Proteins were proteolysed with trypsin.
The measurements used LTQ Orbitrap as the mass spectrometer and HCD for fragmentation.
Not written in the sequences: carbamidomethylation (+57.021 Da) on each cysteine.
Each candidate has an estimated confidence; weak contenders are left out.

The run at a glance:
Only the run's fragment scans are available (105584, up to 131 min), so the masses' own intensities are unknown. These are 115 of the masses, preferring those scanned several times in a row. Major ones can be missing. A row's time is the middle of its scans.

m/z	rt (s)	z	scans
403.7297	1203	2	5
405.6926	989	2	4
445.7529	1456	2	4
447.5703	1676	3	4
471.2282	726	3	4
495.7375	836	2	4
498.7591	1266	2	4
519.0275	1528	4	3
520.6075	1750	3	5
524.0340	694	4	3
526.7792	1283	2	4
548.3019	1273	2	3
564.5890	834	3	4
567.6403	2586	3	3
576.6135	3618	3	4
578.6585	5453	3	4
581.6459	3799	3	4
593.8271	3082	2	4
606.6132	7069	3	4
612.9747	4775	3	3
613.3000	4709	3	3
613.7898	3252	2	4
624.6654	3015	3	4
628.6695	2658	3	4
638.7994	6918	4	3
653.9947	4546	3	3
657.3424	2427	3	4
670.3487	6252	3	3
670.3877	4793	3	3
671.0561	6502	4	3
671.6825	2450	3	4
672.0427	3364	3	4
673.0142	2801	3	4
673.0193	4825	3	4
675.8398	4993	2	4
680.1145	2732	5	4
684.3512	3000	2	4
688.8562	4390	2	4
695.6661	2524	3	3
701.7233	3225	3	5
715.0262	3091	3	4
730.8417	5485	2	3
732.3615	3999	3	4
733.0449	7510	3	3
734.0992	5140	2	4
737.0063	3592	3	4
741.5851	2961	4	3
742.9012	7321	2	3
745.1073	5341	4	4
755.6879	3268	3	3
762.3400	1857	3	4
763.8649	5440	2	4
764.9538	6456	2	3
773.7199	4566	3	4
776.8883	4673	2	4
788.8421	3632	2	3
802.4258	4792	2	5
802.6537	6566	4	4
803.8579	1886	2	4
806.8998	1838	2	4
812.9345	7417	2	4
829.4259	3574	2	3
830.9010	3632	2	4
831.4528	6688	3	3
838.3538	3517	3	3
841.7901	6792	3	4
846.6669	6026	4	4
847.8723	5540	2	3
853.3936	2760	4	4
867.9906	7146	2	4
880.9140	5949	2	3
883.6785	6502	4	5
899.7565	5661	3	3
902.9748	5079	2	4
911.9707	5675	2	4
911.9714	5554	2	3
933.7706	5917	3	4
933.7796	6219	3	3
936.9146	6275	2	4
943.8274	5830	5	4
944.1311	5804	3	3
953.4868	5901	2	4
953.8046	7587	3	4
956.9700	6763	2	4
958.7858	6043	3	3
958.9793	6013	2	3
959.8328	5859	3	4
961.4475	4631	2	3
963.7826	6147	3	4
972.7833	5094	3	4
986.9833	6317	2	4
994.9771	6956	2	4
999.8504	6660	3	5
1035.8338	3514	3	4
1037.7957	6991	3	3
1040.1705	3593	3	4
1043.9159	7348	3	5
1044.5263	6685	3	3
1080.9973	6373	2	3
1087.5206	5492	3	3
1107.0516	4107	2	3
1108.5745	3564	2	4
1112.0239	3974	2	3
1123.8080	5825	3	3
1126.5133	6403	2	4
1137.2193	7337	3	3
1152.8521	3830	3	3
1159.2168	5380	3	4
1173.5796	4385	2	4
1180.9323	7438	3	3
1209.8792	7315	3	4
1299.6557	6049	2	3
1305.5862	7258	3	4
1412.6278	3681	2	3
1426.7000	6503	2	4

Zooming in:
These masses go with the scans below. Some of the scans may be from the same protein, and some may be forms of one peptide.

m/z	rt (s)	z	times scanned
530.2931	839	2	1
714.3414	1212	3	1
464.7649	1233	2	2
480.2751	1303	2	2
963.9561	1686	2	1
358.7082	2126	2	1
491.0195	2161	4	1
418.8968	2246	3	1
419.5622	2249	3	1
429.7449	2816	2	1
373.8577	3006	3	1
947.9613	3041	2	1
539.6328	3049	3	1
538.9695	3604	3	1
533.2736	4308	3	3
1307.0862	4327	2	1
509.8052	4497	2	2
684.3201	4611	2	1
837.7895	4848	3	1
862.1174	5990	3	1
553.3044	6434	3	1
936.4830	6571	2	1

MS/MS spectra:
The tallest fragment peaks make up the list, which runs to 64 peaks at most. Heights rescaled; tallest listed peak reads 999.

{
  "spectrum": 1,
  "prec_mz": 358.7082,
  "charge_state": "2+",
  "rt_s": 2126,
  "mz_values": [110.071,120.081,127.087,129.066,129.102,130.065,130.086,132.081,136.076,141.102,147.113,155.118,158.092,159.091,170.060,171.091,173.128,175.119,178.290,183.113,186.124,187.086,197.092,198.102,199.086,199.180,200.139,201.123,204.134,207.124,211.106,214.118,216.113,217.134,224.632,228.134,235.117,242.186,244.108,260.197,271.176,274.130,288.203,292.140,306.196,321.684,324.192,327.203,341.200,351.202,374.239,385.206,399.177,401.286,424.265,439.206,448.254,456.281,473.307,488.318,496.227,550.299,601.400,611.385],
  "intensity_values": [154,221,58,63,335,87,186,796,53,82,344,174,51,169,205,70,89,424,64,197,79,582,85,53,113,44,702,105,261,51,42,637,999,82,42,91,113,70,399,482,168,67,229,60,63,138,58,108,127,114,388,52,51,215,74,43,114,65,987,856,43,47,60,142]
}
Proposed sequence: WGVGIGK
Chance of being right: 40%
Interpreted peaks: 216.113 is a2 | 473.307 is y5 | 214.118 is GVG internal | 244.108 is b2 | 374.239 is y4 | 147.113 is y1 | 129.102 is y1-H2O | 204.134 is y2 | 130.086 is y1-NH3 | 159.091 is imm W | 327.203 is GVGI internal | 228.134 is GIG internal | 186.124 is y2-H2O | 456.281 is y5-NH3

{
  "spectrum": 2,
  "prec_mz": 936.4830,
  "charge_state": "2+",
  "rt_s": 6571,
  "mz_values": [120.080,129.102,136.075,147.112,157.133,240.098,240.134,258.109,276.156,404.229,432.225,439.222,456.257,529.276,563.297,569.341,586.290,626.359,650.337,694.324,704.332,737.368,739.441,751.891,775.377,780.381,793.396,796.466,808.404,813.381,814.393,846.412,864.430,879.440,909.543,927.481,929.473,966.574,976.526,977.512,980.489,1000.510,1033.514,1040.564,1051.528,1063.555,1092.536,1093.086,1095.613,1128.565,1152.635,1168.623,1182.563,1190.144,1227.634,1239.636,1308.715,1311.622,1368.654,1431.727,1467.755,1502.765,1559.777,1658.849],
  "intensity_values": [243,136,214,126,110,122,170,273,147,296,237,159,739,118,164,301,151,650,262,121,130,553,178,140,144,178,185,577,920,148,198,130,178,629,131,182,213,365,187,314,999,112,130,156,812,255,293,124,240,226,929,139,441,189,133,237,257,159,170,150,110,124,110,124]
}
Proposed sequence: ALGYNNAQILDLFYEK
Chance of being right: 90%
Interpreted peaks: 120.080 is imm F | 136.075 is imm Y | 814.393 is y6 | 927.481 is y7 | 439.222 is y3 | 1040.564 is y8 | 586.290 is y4 | 276.156 is y2 | 1168.623 is y9 | 129.102 is y1-H2O | 704.332 is b7 | 147.112 is y1 | 1467.755 is y12 | 157.133 is a2
Another precursor seems to contribute: EKLCYVALDFEQEMATAASSSSLEK (3+, m/z 936.44): 650.337 is y6 | 694.324 is b5 | 737.368 is y7 | 793.396 is b6 | 808.404 is y8 | 864.430 is b7 | 879.440 is y9 | 977.512 is b8 | 980.489 is y10 | 1051.528 is y11 | 1092.536 is b9 | 1182.563 is y12 | 1368.654 is b11

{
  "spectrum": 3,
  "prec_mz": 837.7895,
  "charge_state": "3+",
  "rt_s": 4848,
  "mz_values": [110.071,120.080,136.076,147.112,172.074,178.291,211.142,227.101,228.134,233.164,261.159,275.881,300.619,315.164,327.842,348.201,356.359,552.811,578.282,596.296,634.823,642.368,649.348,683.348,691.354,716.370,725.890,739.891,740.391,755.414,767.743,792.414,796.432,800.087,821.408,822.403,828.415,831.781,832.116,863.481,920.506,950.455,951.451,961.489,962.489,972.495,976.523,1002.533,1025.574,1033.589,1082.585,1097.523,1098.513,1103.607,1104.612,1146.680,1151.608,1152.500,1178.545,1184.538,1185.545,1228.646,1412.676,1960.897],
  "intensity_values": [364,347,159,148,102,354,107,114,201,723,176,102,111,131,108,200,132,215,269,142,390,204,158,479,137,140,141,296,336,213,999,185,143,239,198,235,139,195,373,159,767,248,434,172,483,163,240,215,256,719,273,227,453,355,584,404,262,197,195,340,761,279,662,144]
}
Proposed sequence: LPHNVEVVNPEHLIGTLSASGSIK
Chance of being right: 90%
Interpreted peaks: 767.743 is y22^3 | 920.506 is y10 | 1033.589 is y11 | 683.348 is b12^2 | 1146.680 is y12 | 832.116 is p-NH3^3 | 110.071 is imm H | 740.391 is b13^2 13C | 739.891 is b13^2 | 1228.646 is b11 | 1082.585 is y21^2 | 1025.574 is y20^2 | 1002.533 is b9 | 755.414 is y15^2 | 642.368 is y13^2 | 348.201 is b3 | 831.781 is p-H2O^3 | 863.481 is y9 | 649.348 is y7 | 147.112 is y1 | 796.432 is b14^2 | 211.142 is b2

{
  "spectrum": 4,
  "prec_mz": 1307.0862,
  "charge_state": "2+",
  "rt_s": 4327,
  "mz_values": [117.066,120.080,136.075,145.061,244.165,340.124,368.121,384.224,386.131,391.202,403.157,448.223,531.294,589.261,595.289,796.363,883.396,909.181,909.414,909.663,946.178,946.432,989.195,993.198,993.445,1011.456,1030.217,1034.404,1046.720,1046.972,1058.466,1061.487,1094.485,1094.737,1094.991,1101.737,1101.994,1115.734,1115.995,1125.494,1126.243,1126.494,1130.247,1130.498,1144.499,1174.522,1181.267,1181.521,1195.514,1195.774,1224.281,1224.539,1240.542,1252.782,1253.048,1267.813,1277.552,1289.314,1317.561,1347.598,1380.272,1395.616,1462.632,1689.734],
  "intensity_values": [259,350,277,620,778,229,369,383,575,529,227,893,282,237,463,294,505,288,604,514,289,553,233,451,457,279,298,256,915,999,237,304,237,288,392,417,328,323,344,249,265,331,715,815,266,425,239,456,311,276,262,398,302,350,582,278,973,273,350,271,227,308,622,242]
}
Proposed sequence: GAEPYAYTANLGQPDEDDYDAIPK
Chance of being right: 60%
Interpreted peaks: 1277.552 is y11 | 244.165 is y2 | 1462.632 is y13 | 136.075 is imm Y | 589.261 is b6

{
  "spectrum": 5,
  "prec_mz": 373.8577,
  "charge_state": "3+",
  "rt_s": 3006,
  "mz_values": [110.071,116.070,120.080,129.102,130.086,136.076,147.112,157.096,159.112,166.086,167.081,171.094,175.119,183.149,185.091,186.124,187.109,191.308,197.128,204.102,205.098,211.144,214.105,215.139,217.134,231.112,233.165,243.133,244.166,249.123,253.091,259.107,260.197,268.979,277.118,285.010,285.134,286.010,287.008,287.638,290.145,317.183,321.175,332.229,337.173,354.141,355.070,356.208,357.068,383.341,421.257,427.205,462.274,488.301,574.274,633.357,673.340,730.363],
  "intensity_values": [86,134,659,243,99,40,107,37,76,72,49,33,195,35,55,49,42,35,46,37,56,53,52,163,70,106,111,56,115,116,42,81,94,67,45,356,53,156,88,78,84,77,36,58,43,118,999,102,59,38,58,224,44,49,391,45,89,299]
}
Proposed sequence: LEFGVFHDR
Chance of being right: 99%
Interpreted peaks: 120.080 is imm F | 574.274 is y4 | 730.363 is y6 | 427.205 is y3 | 175.119 is y1 | 215.139 is a2 | 673.340 is y5 | 110.071 is imm H | 290.145 is y2 | 287.638 is y4^2 | 243.133 is b2 | 205.098 is y3-H2O^2 | 214.105 is y3^2 | 337.173 is y5^2

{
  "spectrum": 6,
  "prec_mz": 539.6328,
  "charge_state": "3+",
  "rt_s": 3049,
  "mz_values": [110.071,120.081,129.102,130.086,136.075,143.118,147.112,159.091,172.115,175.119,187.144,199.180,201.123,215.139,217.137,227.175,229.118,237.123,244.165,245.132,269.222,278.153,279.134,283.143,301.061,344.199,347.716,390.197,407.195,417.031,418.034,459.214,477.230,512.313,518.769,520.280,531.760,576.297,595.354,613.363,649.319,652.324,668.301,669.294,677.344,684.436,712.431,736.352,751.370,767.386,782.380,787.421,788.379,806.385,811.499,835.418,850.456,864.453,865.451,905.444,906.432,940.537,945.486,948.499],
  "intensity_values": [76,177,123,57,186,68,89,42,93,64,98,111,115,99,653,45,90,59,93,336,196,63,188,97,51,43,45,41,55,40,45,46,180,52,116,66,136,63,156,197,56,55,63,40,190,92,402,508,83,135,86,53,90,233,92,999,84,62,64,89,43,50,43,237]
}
Proposed sequence: REILTVVETVSNEK
Chance of being right: 99%
Interpreted peaks: 712.431 is b6 | 806.385 is y7 | 613.363 is b5 | 677.344 is y6 | 477.230 is y4 | 595.354 is b5-H2O | 129.102 is y1-H2O | 684.436 is a6 | 811.499 is b7 | 788.379 is y7-H2O | 147.112 is y1 | 905.444 is y8 | 576.297 is y5 | 130.086 is y1-NH3 | 512.313 is b4 | 940.537 is b8 | 459.214 is y4-H2O | 347.716 is b6-H2O^2 | 390.197 is y3

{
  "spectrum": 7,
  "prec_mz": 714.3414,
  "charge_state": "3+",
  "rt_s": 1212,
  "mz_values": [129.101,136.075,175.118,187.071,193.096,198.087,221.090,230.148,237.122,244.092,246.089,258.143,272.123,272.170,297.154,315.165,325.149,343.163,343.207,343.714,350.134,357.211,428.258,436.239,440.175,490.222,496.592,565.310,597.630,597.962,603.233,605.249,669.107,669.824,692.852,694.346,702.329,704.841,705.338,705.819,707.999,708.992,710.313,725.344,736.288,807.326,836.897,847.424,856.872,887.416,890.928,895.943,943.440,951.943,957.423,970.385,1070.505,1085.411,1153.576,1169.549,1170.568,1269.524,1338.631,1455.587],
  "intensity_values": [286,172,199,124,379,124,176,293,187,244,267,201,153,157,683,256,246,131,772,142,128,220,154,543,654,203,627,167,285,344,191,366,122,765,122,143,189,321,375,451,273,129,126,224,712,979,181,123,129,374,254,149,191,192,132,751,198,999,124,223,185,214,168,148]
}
Proposed sequence: GYETSDSRFPEGETRPVGR at M+1
Chance of being right: 75%
Interpreted peaks: 343.207 is y6^2 | 440.175 is b8-NH3^2 | 436.239 is y8^2 | 193.096 is a2 | 887.416 is y16-NH3^2 | 597.962 is y16^3 13C | 597.630 is y16^3 | 707.999 is p-H2O^3 | 1269.524 is b11 | 175.118 is y1 | 1070.505 is p^2 | 951.943 is y17-NH3^2 | 836.897 is y15-NH3^2 | 221.090 is b2 | 136.075 is imm Y | 428.258 is y4 | 895.943 is y16^2 | 1455.587 is b13 | 856.872 is b15^2 | 350.134 is b3

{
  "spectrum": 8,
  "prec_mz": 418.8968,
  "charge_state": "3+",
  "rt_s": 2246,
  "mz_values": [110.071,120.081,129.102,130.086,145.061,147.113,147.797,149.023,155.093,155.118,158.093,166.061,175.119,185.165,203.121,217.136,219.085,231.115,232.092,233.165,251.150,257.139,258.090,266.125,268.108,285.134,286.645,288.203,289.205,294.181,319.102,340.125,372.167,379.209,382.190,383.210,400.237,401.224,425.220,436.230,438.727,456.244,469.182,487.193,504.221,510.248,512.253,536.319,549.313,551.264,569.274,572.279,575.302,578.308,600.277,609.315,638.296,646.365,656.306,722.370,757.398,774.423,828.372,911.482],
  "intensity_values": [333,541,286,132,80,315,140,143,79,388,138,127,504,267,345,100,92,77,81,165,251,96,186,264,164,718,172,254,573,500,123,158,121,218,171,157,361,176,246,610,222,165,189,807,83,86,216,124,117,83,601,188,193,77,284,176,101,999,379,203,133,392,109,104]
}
Proposed sequence: VMIHQPLGGFR
Chance of being right: 99%
Interpreted peaks: 646.365 is y6 | 436.230 is y4 | 120.081 is imm F | 175.119 is y1 | 774.423 is y7 | 203.121 is a2 | 110.071 is imm H | 379.209 is y3 | 401.224 is b7-H2O^2 | 609.315 is b5 | 382.190 is MIH internal | 456.244 is y8^2 | 158.093 is y1-NH3 | 757.398 is y7-NH3 | 549.313 is y5 | 911.482 is y8 | 510.248 is MIHQ internal | 578.308 is y10^2 | 231.115 is b2

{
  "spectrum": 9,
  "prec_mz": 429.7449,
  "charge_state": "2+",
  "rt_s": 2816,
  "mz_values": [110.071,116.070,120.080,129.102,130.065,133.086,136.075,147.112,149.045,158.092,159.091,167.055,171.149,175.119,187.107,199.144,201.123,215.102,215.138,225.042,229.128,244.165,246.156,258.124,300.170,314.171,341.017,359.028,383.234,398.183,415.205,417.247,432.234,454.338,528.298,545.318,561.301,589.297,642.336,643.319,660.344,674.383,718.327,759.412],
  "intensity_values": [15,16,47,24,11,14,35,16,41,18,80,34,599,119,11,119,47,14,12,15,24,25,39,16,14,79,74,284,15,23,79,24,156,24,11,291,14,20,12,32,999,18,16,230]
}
Proposed sequence: VVDIWAR
Chance of being right: 99%
Interpreted peaks: 660.344 is y5 | 171.149 is a2 | 545.318 is y4 | 759.412 is y6 | 432.234 is y3 | 199.144 is b2 | 175.119 is y1 | 159.091 is imm W | 415.205 is y3-NH3 | 314.171 is b3 | 246.156 is y2 | 643.319 is y5-NH3 | 229.128 is y2-NH3 | 158.092 is y1-NH3 | 258.124 is WA internal | 215.102 is VD internal | 300.170 is IW internal | 642.336 is y5-H2O | 187.107 is VD-CO internal

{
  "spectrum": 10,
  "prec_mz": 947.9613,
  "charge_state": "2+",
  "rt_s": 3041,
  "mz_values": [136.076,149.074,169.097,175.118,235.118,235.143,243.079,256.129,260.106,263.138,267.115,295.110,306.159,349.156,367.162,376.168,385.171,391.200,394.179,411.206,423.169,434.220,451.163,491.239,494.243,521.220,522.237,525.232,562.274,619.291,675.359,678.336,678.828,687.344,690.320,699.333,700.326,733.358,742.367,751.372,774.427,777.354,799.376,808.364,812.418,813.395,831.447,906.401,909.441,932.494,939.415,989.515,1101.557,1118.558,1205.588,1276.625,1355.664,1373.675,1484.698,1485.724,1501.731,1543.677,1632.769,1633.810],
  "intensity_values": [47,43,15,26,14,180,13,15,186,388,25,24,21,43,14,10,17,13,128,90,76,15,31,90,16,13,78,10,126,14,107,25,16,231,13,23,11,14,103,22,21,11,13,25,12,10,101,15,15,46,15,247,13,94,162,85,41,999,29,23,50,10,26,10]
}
Proposed sequence: VYMQPASEGTGVIAGGAMR
Chance of being right: 99%
Interpreted peaks: 1373.675 is y15 | 263.138 is b2 | 989.515 is y11 | 687.344 is y15^2 | 260.106 is MQ internal | 235.143 is a2 | 1205.588 is y13 | 394.179 is b3 | 562.274 is y6 | 675.359 is y7 | 742.367 is y16-H2O^2 | 831.447 is y9 | 1118.558 is y12 | 491.239 is y5 | 1276.625 is y14 | 522.237 is b4 | 423.169 is YMQ internal | 1501.731 is y16 | 136.076 is imm Y | 932.494 is y10 | 1355.664 is y15-H2O | 1484.698 is y16-NH3 | 1632.769 is y17 | 175.118 is y1 | 678.336 is y15-H2O^2 | 267.115 is YM-CO internal | 295.110 is YM internal | 751.372 is y16^2 | 306.159 is y2 | 774.427 is y8 | 385.171 is PASE internal | 494.243 is a4 | 678.828 is y15-NH3^2 | 169.097 is PA internal | 906.401 is b8 | 256.129 is PAS internal | 434.220 is y4 | 619.291 is b5 | 690.320 is b6 | 777.354 is b7 | 376.168 is b3-H2O

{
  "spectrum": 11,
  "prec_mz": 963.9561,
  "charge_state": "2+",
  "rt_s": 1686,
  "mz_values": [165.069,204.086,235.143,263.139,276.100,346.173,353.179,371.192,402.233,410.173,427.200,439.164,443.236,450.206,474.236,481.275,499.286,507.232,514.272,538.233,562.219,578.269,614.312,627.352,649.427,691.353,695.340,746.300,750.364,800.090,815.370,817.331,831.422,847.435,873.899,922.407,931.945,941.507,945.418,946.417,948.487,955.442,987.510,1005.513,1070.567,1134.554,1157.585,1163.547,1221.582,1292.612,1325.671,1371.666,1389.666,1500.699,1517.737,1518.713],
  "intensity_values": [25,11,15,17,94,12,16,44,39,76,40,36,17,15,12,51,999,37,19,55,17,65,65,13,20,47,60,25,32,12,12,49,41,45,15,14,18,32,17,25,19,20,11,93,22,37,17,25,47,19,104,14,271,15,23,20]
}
Proposed sequence: VYM(+15.99)QPASEGTGVIAGGAM(+15.99)R
Chance of being right: 99%
Interpreted peaks: 1389.666 is y15 | 1325.671 is y15-CH4SO | 276.100 is GAM(+15.99) internal | 1005.513 is y11 | 410.173 is b3 | 578.269 is y6 | 695.340 is y15^2 | 538.233 is b4 | 1221.582 is y13 | 691.353 is y7 | 847.435 is y9 | 507.232 is y5 | 1134.554 is y12 | 439.164 is YM(+15.99)Q internal | 750.364 is y16-H2O^2 | 941.507 is y11-CH4SO | 1517.737 is y16 | 955.442 is p-NH3^2 | 948.487 is y10 | 514.272 is y6-CH4SO | 1292.612 is y14 | 263.139 is b2 | 1157.585 is y13-CH4SO | 443.236 is y5-CH4SO | 235.143 is a2 | 450.206 is y4 | 1500.699 is y16-NH3 | 1371.666 is y15-H2O | 922.407 is b8 | 627.352 is y7-CH4SO | 346.173 is b3-CH4SO | 474.236 is b4-CH4SO | 987.510 is y11-H2O

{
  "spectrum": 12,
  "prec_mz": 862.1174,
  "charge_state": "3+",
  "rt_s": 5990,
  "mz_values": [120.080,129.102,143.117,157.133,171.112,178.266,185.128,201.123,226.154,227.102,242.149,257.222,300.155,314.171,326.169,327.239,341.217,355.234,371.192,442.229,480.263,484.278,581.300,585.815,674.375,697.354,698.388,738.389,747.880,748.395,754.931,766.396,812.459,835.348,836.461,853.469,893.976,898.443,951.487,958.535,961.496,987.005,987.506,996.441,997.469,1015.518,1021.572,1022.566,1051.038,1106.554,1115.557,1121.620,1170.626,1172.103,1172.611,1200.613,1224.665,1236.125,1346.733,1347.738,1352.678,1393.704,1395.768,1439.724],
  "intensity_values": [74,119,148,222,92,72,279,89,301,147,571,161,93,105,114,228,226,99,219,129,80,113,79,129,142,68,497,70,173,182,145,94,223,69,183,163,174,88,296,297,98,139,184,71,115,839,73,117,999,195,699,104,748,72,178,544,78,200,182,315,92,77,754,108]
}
Proposed sequence: IAGLEAGADDYLPKPFNPNELLAR
Chance of being right: 99%
Interpreted peaks: 1051.038 is y19^2 | 1015.518 is y18^2 | 1395.768 is y12 | 1170.626 is y10 | 1115.557 is y20^2 | 242.149 is b3 | 1200.613 is y22^2 | 698.388 is y12^2 | 226.154 is PK internal | 951.487 is y16^2 | 185.128 is b2 | 327.239 is a4 | 812.459 is y7 | 157.133 is a2 | 371.192 is AGLE internal | 1236.125 is y23^2 | 1106.554 is y20-H2O^2 | 987.506 is y17^2 13C | 836.461 is y14^2 | 1172.611 is y21^2 13C | 893.976 is y15^2 | 747.880 is b15-NH3^2 | 143.117 is GL-CO internal | 754.931 is y13^2 | 987.005 is y17^2 | 585.815 is y10^2 | 484.278 is b5 | 314.171 is LEA internal | 355.234 is b4 | 300.155 is GLE internal | 171.112 is GL internal | 120.080 is imm F | 1172.103 is y21^2

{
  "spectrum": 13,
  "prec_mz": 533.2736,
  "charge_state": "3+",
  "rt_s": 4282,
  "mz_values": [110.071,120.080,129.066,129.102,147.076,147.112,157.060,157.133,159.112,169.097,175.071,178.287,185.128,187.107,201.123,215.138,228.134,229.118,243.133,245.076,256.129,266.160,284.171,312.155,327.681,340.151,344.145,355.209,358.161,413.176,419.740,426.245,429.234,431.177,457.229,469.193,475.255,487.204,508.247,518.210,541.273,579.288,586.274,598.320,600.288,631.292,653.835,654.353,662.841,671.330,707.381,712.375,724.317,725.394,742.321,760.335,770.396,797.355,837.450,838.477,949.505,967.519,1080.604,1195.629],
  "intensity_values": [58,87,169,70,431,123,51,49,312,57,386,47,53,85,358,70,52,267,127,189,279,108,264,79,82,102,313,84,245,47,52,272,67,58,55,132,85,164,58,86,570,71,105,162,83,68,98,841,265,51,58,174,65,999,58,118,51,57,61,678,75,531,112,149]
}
Proposed sequence: SSVEDIELALDAAHK
Chance of being right: 99%
Interpreted peaks: 725.394 is y7 | 654.353 is y6 | 838.477 is y8 | 541.273 is y5 | 967.519 is y9 | 147.076 is a2 | 175.071 is b2 | 201.123 is VE-CO internal | 344.145 is VED internal | 159.112 is SV-CO internal | 256.129 is b3-H2O | 426.245 is y4 | 229.118 is VE internal | 662.841 is y12^2 | 284.171 is y2 | 358.161 is EDI internal | 245.076 is ED internal | 712.375 is y13^2 | 487.204 is EDIE internal | 598.320 is y11^2 | 1195.629 is y11 | 243.133 is IE internal | 147.112 is y1 | 760.335 is b7 | 1080.604 is y10 | 266.160 is y2-H2O | 340.151 is EDI-H2O internal | 653.835 is y12-H2O^2 | 518.210 is b5 | 475.255 is y9-H2O^2 | 187.107 is SV internal | 355.209 is y3 | 327.681 is y6^2 | 949.505 is y9-H2O | 215.138 is IE-CO internal | 129.102 is y1-H2O | 631.292 is b6 | 110.071 is imm H | 431.177 is SVED internal | 707.381 is y7-H2O | 742.321 is b7-H2O | 169.097 is SV-H2O internal | 457.229 is VEDI internal | 185.128 is LA internal | 419.740 is y8^2 | 157.060 is b2-H2O | 157.133 is LA-CO internal

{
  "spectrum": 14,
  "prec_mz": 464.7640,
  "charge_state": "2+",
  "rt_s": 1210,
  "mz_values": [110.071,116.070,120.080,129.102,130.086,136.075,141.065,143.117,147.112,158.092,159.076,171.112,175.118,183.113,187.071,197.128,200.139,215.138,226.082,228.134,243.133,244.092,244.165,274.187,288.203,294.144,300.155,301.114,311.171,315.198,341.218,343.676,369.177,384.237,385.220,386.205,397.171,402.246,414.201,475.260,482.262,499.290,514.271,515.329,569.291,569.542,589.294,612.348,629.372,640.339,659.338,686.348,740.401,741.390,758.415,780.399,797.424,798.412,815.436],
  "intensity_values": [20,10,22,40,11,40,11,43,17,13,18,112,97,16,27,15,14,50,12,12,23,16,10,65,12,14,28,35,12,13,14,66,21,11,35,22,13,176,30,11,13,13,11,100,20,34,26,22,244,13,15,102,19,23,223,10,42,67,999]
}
Proposed sequence: IGENIQVR
Chance of being right: 99%
Interpreted peaks: 815.436 is y7 | 629.372 is y5 | 758.415 is y6 | 402.246 is y3 | 171.112 is b2 | 515.329 is y4 | 175.118 is y1 | 798.412 is y7-NH3 | 274.187 is y2 | 143.117 is a2 | 797.424 is y7-H2O | 301.114 is GEN internal | 385.220 is y3-NH3 | 414.201 is b4 | 300.155 is b3 | 187.071 is GE internal | 741.390 is y6-NH3 | 386.205 is a4 | 612.348 is y5-NH3 | 740.401 is y6-H2O | 159.076 is GE-CO internal | 244.092 is EN internal | 200.139 is NI-CO internal | 341.218 is IQV internal | 397.171 is b4-NH3 | 158.092 is y1-NH3 | 228.134 is NI internal | 226.082 is EN-H2O internal | 384.237 is y3-H2O

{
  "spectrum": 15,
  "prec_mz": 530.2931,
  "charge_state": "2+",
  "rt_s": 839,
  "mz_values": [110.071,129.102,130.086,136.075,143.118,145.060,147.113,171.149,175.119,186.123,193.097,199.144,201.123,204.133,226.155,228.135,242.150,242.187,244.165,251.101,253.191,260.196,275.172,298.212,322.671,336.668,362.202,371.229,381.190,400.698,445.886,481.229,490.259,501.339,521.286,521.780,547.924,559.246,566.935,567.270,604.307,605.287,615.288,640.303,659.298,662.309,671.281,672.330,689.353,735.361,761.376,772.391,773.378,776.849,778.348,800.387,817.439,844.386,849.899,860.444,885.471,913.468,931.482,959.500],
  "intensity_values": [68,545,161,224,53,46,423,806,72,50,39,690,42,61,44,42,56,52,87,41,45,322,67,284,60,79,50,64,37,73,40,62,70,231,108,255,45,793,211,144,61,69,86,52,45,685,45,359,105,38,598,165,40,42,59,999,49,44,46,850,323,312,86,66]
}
Proposed sequence: REGTDLQLK
Chance of being right: 98%
Interpreted peaks: 800.387 is b7 | 559.246 is b5 | 129.102 is y1-H2O | 147.113 is y1 | 672.330 is b6 | 885.471 is y8-H2O | 260.196 is y2 | 913.468 is b8 | 521.780 is p-NH3^2 | 501.339 is y4 | 772.391 is a7 | 130.086 is y1-NH3 | 521.286 is p-H2O^2 | 336.668 is b6^2 | 400.698 is b7^2 | 371.229 is y3-NH3 | 242.187 is y2-H2O

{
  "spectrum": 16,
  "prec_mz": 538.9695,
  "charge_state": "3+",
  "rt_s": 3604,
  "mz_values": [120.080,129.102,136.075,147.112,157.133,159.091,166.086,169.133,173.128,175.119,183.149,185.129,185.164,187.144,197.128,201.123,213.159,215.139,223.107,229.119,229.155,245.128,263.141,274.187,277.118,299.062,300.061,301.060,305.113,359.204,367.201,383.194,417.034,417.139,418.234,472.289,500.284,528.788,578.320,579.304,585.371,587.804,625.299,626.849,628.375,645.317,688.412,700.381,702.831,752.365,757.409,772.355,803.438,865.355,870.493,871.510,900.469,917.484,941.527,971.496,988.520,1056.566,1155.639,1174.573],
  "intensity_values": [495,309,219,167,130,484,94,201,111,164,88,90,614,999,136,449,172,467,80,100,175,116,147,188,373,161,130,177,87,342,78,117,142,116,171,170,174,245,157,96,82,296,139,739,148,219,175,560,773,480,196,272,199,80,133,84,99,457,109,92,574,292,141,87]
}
Proposed sequence: TLFPVGEIEKPEVR at M+1
Chance of being right: 99%
Interpreted peaks: 187.144 is a2 | 626.849 is y11^2 | 700.381 is y12^2 | 120.080 is imm F | 215.139 is b2 | 1056.566 is y9 | 528.788 is y9^2 | 757.409 is y6 | 274.187 is y2 | 500.284 is y4 | 418.234 is y11^3 | 175.119 is y1 | 578.320 is y10^2 | 628.375 is y5 | 1155.639 is y10 | 197.128 is b2-H2O | 870.493 is y7 | 383.194 is PVGE internal

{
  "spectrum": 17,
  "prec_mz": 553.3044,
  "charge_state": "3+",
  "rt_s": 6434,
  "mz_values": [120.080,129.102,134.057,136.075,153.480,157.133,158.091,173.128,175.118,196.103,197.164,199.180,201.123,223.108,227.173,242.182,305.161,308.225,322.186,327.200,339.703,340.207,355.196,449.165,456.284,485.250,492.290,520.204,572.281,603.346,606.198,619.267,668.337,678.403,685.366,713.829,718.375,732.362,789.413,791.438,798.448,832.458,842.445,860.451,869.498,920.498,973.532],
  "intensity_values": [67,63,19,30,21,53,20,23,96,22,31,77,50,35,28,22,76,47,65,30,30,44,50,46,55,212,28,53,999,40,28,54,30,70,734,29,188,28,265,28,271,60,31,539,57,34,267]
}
Proposed sequence: KIVDFDAALISYFR
Chance of being right: 99%
Interpreted peaks: 572.281 is y4 | 685.366 is y5 | 860.451 is b8 | 798.448 is y6 | 973.532 is b9 | 789.413 is b7 | 485.250 is y3 | 718.375 is b6 | 175.118 is y1 | 199.180 is LI-CO internal | 305.161 is y2-NH3 | 120.080 is imm F | 322.186 is y2 | 832.458 is a8 | 456.284 is b4 | 201.123 is IS internal | 449.165 is DFDA internal | 603.346 is b5 | 842.445 is b8-H2O | 136.075 is imm Y | 668.337 is y5-NH3 | 227.173 is LI internal | 173.128 is IS-CO internal | 158.091 is y1-NH3

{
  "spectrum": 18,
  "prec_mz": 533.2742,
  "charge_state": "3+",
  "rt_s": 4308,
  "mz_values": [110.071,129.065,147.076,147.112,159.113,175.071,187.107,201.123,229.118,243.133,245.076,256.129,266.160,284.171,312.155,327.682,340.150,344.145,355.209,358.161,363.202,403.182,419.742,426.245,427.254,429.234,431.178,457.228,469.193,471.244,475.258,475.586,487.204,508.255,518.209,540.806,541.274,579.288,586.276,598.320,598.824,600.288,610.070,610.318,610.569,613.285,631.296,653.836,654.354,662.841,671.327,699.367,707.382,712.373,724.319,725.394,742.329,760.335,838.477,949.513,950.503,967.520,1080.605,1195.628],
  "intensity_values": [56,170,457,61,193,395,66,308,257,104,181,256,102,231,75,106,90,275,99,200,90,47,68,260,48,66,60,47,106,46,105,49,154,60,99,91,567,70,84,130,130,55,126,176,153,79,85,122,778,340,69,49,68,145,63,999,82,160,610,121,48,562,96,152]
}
Same precursor as scan 13 and at about the same time. The peaks in common include scan 13's y8, y8^2, y9, y10, y11, y11^2, y12^2 and y13^2.
Proposed sequence: SSVEDIELALDAAHK
Chance of being right: 99%
Interpreted peaks: 725.394 is y7 | 654.354 is y6 | 838.477 is y8 | 541.274 is y5 | 967.520 is y9 | 147.076 is a2 | 175.071 is b2 | 662.841 is y12^2 | 201.123 is VE-CO internal | 344.145 is VED internal | 426.245 is y4 | 229.118 is VE internal | 256.129 is b3-H2O | 284.171 is y2 | 358.161 is EDI internal | 159.113 is SV-CO internal | 245.076 is ED internal | 760.335 is b7 | 487.204 is EDIE internal | 1195.628 is y11 | 712.373 is y13^2 | 598.824 is y11^2 13C | 598.320 is y11^2 | 653.836 is y12-H2O^2 | 949.513 is y9-H2O | 327.682 is y6^2 | 475.258 is y9-H2O^2 | 243.133 is IE internal | 266.160 is y2-H2O | 518.209 is b5 | 355.209 is y3 | 1080.605 is y10 | 540.806 is y10^2 | 363.202 is y7^2 | 340.150 is EDI-H2O internal | 631.296 is b6 | 742.329 is b7-H2O | 613.285 is b6-H2O | 419.742 is y8^2 | 707.382 is y7-H2O | 187.107 is SV internal | 147.112 is y1 | 431.178 is SVED internal | 110.071 is imm H | 427.254 is IELA internal | 457.228 is VEDI internal | 403.182 is b4 | 471.244 is DIEL internal

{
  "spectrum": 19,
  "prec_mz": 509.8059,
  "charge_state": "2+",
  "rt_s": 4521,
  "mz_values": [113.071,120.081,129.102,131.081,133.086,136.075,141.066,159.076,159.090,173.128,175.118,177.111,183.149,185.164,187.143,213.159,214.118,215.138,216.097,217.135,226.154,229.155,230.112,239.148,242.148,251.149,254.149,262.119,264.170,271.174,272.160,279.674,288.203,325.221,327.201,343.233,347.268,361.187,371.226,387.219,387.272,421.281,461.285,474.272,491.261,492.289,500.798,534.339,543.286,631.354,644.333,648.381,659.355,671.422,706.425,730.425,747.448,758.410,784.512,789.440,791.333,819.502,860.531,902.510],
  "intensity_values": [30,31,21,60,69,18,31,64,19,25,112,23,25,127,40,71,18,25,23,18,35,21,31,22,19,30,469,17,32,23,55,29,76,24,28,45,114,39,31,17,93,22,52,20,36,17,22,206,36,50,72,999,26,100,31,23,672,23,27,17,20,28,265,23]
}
Proposed sequence: GTLVNFVLR
Chance of being right: 99%
Interpreted peaks: 648.381 is y5 | 747.448 is y6 | 254.149 is b3-H2O | 860.531 is y7 | 534.339 is y4 | 185.164 is LV-CO internal | 175.118 is y1 | 387.272 is y3 | 288.203 is y2 | 213.159 is LV internal | 159.076 is b2 | 131.081 is a2 | 272.160 is b3 | 631.354 is y5-NH3 | 343.233 is a4 | 187.143 is TL-CO internal | 361.187 is VNF internal | 141.066 is b2-H2O | 120.081 is imm F | 371.226 is b4 | 327.201 is LVN internal | 215.138 is TL internal | 271.174 is y2-NH3 | 730.425 is y6-NH3 | 500.798 is p-H2O^2 | 474.272 is LVNF internal | 214.118 is VN internal | 262.119 is NF internal

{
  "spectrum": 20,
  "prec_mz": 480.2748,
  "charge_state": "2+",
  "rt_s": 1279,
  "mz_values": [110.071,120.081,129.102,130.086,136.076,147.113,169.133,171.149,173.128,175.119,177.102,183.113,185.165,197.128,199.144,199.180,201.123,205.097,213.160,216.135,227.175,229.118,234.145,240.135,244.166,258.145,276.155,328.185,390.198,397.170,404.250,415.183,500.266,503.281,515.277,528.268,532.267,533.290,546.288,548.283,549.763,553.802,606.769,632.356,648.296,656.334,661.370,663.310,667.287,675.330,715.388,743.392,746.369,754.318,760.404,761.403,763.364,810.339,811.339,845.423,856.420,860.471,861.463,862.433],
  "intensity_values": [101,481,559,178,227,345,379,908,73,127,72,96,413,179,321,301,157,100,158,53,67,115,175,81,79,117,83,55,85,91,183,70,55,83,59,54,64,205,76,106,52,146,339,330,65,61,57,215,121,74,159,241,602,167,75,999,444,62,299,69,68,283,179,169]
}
Proposed sequence: VVEVEGISK
Chance of being right: 99%
Interpreted peaks: 761.403 is y7 | 171.149 is a2 | 129.102 is y1-H2O | 147.113 is y1 | 632.356 is y6 | 199.144 is b2 | 860.471 is y8 | 743.392 is y7-H2O | 533.290 is y5 | 404.250 is y4 | 130.086 is y1-NH3 | 234.145 is y2 | 258.145 is y5-H2O^2 | 415.183 is EVEG internal | 515.277 is y5-H2O | 328.185 is b3 | 216.135 is y2-H2O

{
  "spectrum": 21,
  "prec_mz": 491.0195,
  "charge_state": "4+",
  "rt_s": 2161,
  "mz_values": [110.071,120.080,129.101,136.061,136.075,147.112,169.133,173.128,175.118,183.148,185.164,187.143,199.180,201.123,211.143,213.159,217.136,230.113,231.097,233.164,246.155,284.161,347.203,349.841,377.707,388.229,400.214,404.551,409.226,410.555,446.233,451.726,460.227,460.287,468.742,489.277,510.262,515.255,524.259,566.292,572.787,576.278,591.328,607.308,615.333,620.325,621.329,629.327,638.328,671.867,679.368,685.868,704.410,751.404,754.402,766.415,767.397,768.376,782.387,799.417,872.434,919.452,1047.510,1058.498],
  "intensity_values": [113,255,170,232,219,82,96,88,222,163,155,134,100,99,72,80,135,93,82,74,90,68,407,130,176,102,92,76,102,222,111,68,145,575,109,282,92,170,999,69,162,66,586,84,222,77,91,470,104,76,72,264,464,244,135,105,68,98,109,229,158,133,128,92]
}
Proposed sequence: EVRPHYHQPILMLTAR
Chance of being right: 99%
Interpreted peaks: 524.259 is b8^2 | 591.328 is y5 | 460.287 is y4 | 629.327 is b10^2 | 704.410 is y6 | 347.203 is y3 | 685.868 is b11^2 | 799.417 is b13-NH3^2 | 175.118 is y1 | 136.075 is imm Y | 515.255 is b8-H2O^2 | 183.148 is PI-CO internal | 572.787 is b9^2 | 460.227 is b7^2 | 754.402 is a6 | 919.452 is b7 | 349.841 is b8^3 | 1047.510 is b8 | 110.071 is imm H | 782.387 is b6 | 201.123 is a2 | 246.155 is y2 | 620.325 is b10-H2O^2 | 671.867 is y11^2 | 211.143 is PI internal

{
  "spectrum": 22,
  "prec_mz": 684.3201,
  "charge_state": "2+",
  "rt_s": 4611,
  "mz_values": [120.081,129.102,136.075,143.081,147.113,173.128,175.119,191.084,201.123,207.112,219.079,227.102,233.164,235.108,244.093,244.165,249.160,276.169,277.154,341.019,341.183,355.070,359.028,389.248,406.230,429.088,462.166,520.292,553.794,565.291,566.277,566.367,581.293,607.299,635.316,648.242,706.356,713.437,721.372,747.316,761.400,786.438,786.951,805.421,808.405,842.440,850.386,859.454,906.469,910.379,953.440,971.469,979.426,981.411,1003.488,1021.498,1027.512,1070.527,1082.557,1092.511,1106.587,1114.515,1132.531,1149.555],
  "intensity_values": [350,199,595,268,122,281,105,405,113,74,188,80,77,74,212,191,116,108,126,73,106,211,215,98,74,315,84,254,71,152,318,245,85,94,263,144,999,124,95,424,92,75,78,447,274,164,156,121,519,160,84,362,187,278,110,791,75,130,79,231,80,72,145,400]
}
Proposed sequence: SMQDTVADMLTR
Chance of being right: 99%
Interpreted peaks: 706.356 is y6 | 1021.498 is y9 | 906.469 is y8 | 805.421 is y7 | 191.084 is a2 | 1149.555 is y10 | 566.277 is y10-H2O^2 | 635.316 is y5 | 520.292 is y4 | 219.079 is b2 | 1132.531 is y10-NH3 | 1003.488 is y9-H2O | 276.169 is y2 | 175.119 is y1 | 389.248 is y3 | 462.166 is b4

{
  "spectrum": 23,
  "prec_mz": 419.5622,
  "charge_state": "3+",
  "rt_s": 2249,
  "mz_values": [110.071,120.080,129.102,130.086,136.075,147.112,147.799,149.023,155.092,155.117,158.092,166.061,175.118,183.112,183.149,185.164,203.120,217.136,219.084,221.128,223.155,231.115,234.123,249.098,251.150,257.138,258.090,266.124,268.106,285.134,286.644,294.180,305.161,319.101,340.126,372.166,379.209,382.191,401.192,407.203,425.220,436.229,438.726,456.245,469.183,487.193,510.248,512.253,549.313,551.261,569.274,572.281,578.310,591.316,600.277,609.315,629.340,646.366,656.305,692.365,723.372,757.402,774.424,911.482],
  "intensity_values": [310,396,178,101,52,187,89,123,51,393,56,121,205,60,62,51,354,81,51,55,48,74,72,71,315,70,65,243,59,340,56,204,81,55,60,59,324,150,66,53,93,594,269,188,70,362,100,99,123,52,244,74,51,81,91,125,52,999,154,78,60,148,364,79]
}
Proposed sequence: VMIHQPLGGFR at M+2
Chance of being right: 90%
Interpreted peaks: 646.366 is y6 | 436.229 is y4 | 120.080 is imm F | 774.424 is y7 | 203.120 is a2 | 379.209 is y3 | 251.150 is IH internal | 110.071 is imm H | 266.124 is HQ internal | 175.118 is y1 | 456.245 is y8^2 | 382.191 is MIH internal | 757.402 is y7-NH3 | 609.315 is b5 | 549.313 is y5 | 510.248 is MIHQ internal | 305.161 is b5^2 | 911.482 is y8 | 231.115 is b2 | 158.092 is y1-NH3 | 629.340 is y6-NH3 | 578.310 is y10^2 | 223.155 is IH-CO internal

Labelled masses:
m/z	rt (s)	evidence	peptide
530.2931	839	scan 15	REGTDLQLK
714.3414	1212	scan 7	GYETSDSRFPEGETRPVGR at M+1 (uncertain)
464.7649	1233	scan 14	IGENIQVR
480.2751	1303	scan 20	VVEVEGISK
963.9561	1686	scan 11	VYM(+15.99)QPASEGTGVIAGGAM(+15.99)R
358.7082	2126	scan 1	WGVGIGK (only a guess)
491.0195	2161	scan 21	EVRPHYHQPILMLTAR
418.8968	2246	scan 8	VMIHQPLGGFR
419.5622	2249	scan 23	VMIHQPLGGFR at M+2
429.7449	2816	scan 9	VVDIWAR
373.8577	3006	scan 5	LEFGVFHDR
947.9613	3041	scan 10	VYMQPASEGTGVIAGGAMR
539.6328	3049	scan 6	REILTVVETVSNEK
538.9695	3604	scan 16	TLFPVGEIEKPEVR at M+1
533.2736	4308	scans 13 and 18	SSVEDIELALDAAHK
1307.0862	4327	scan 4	GAEPYAYTANLGQPDEDDYDAIPK (uncertain)
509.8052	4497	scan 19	GTLVNFVLR
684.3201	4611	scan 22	SMQDTVADMLTR
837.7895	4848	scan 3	LPHNVEVVNPEHLIGTLSASGSIK
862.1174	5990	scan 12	IAGLEAGADDYLPKPFNPNELLAR
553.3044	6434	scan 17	KIVDFDAALISYFR
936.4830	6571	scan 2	ALGYNNAQILDLFYEK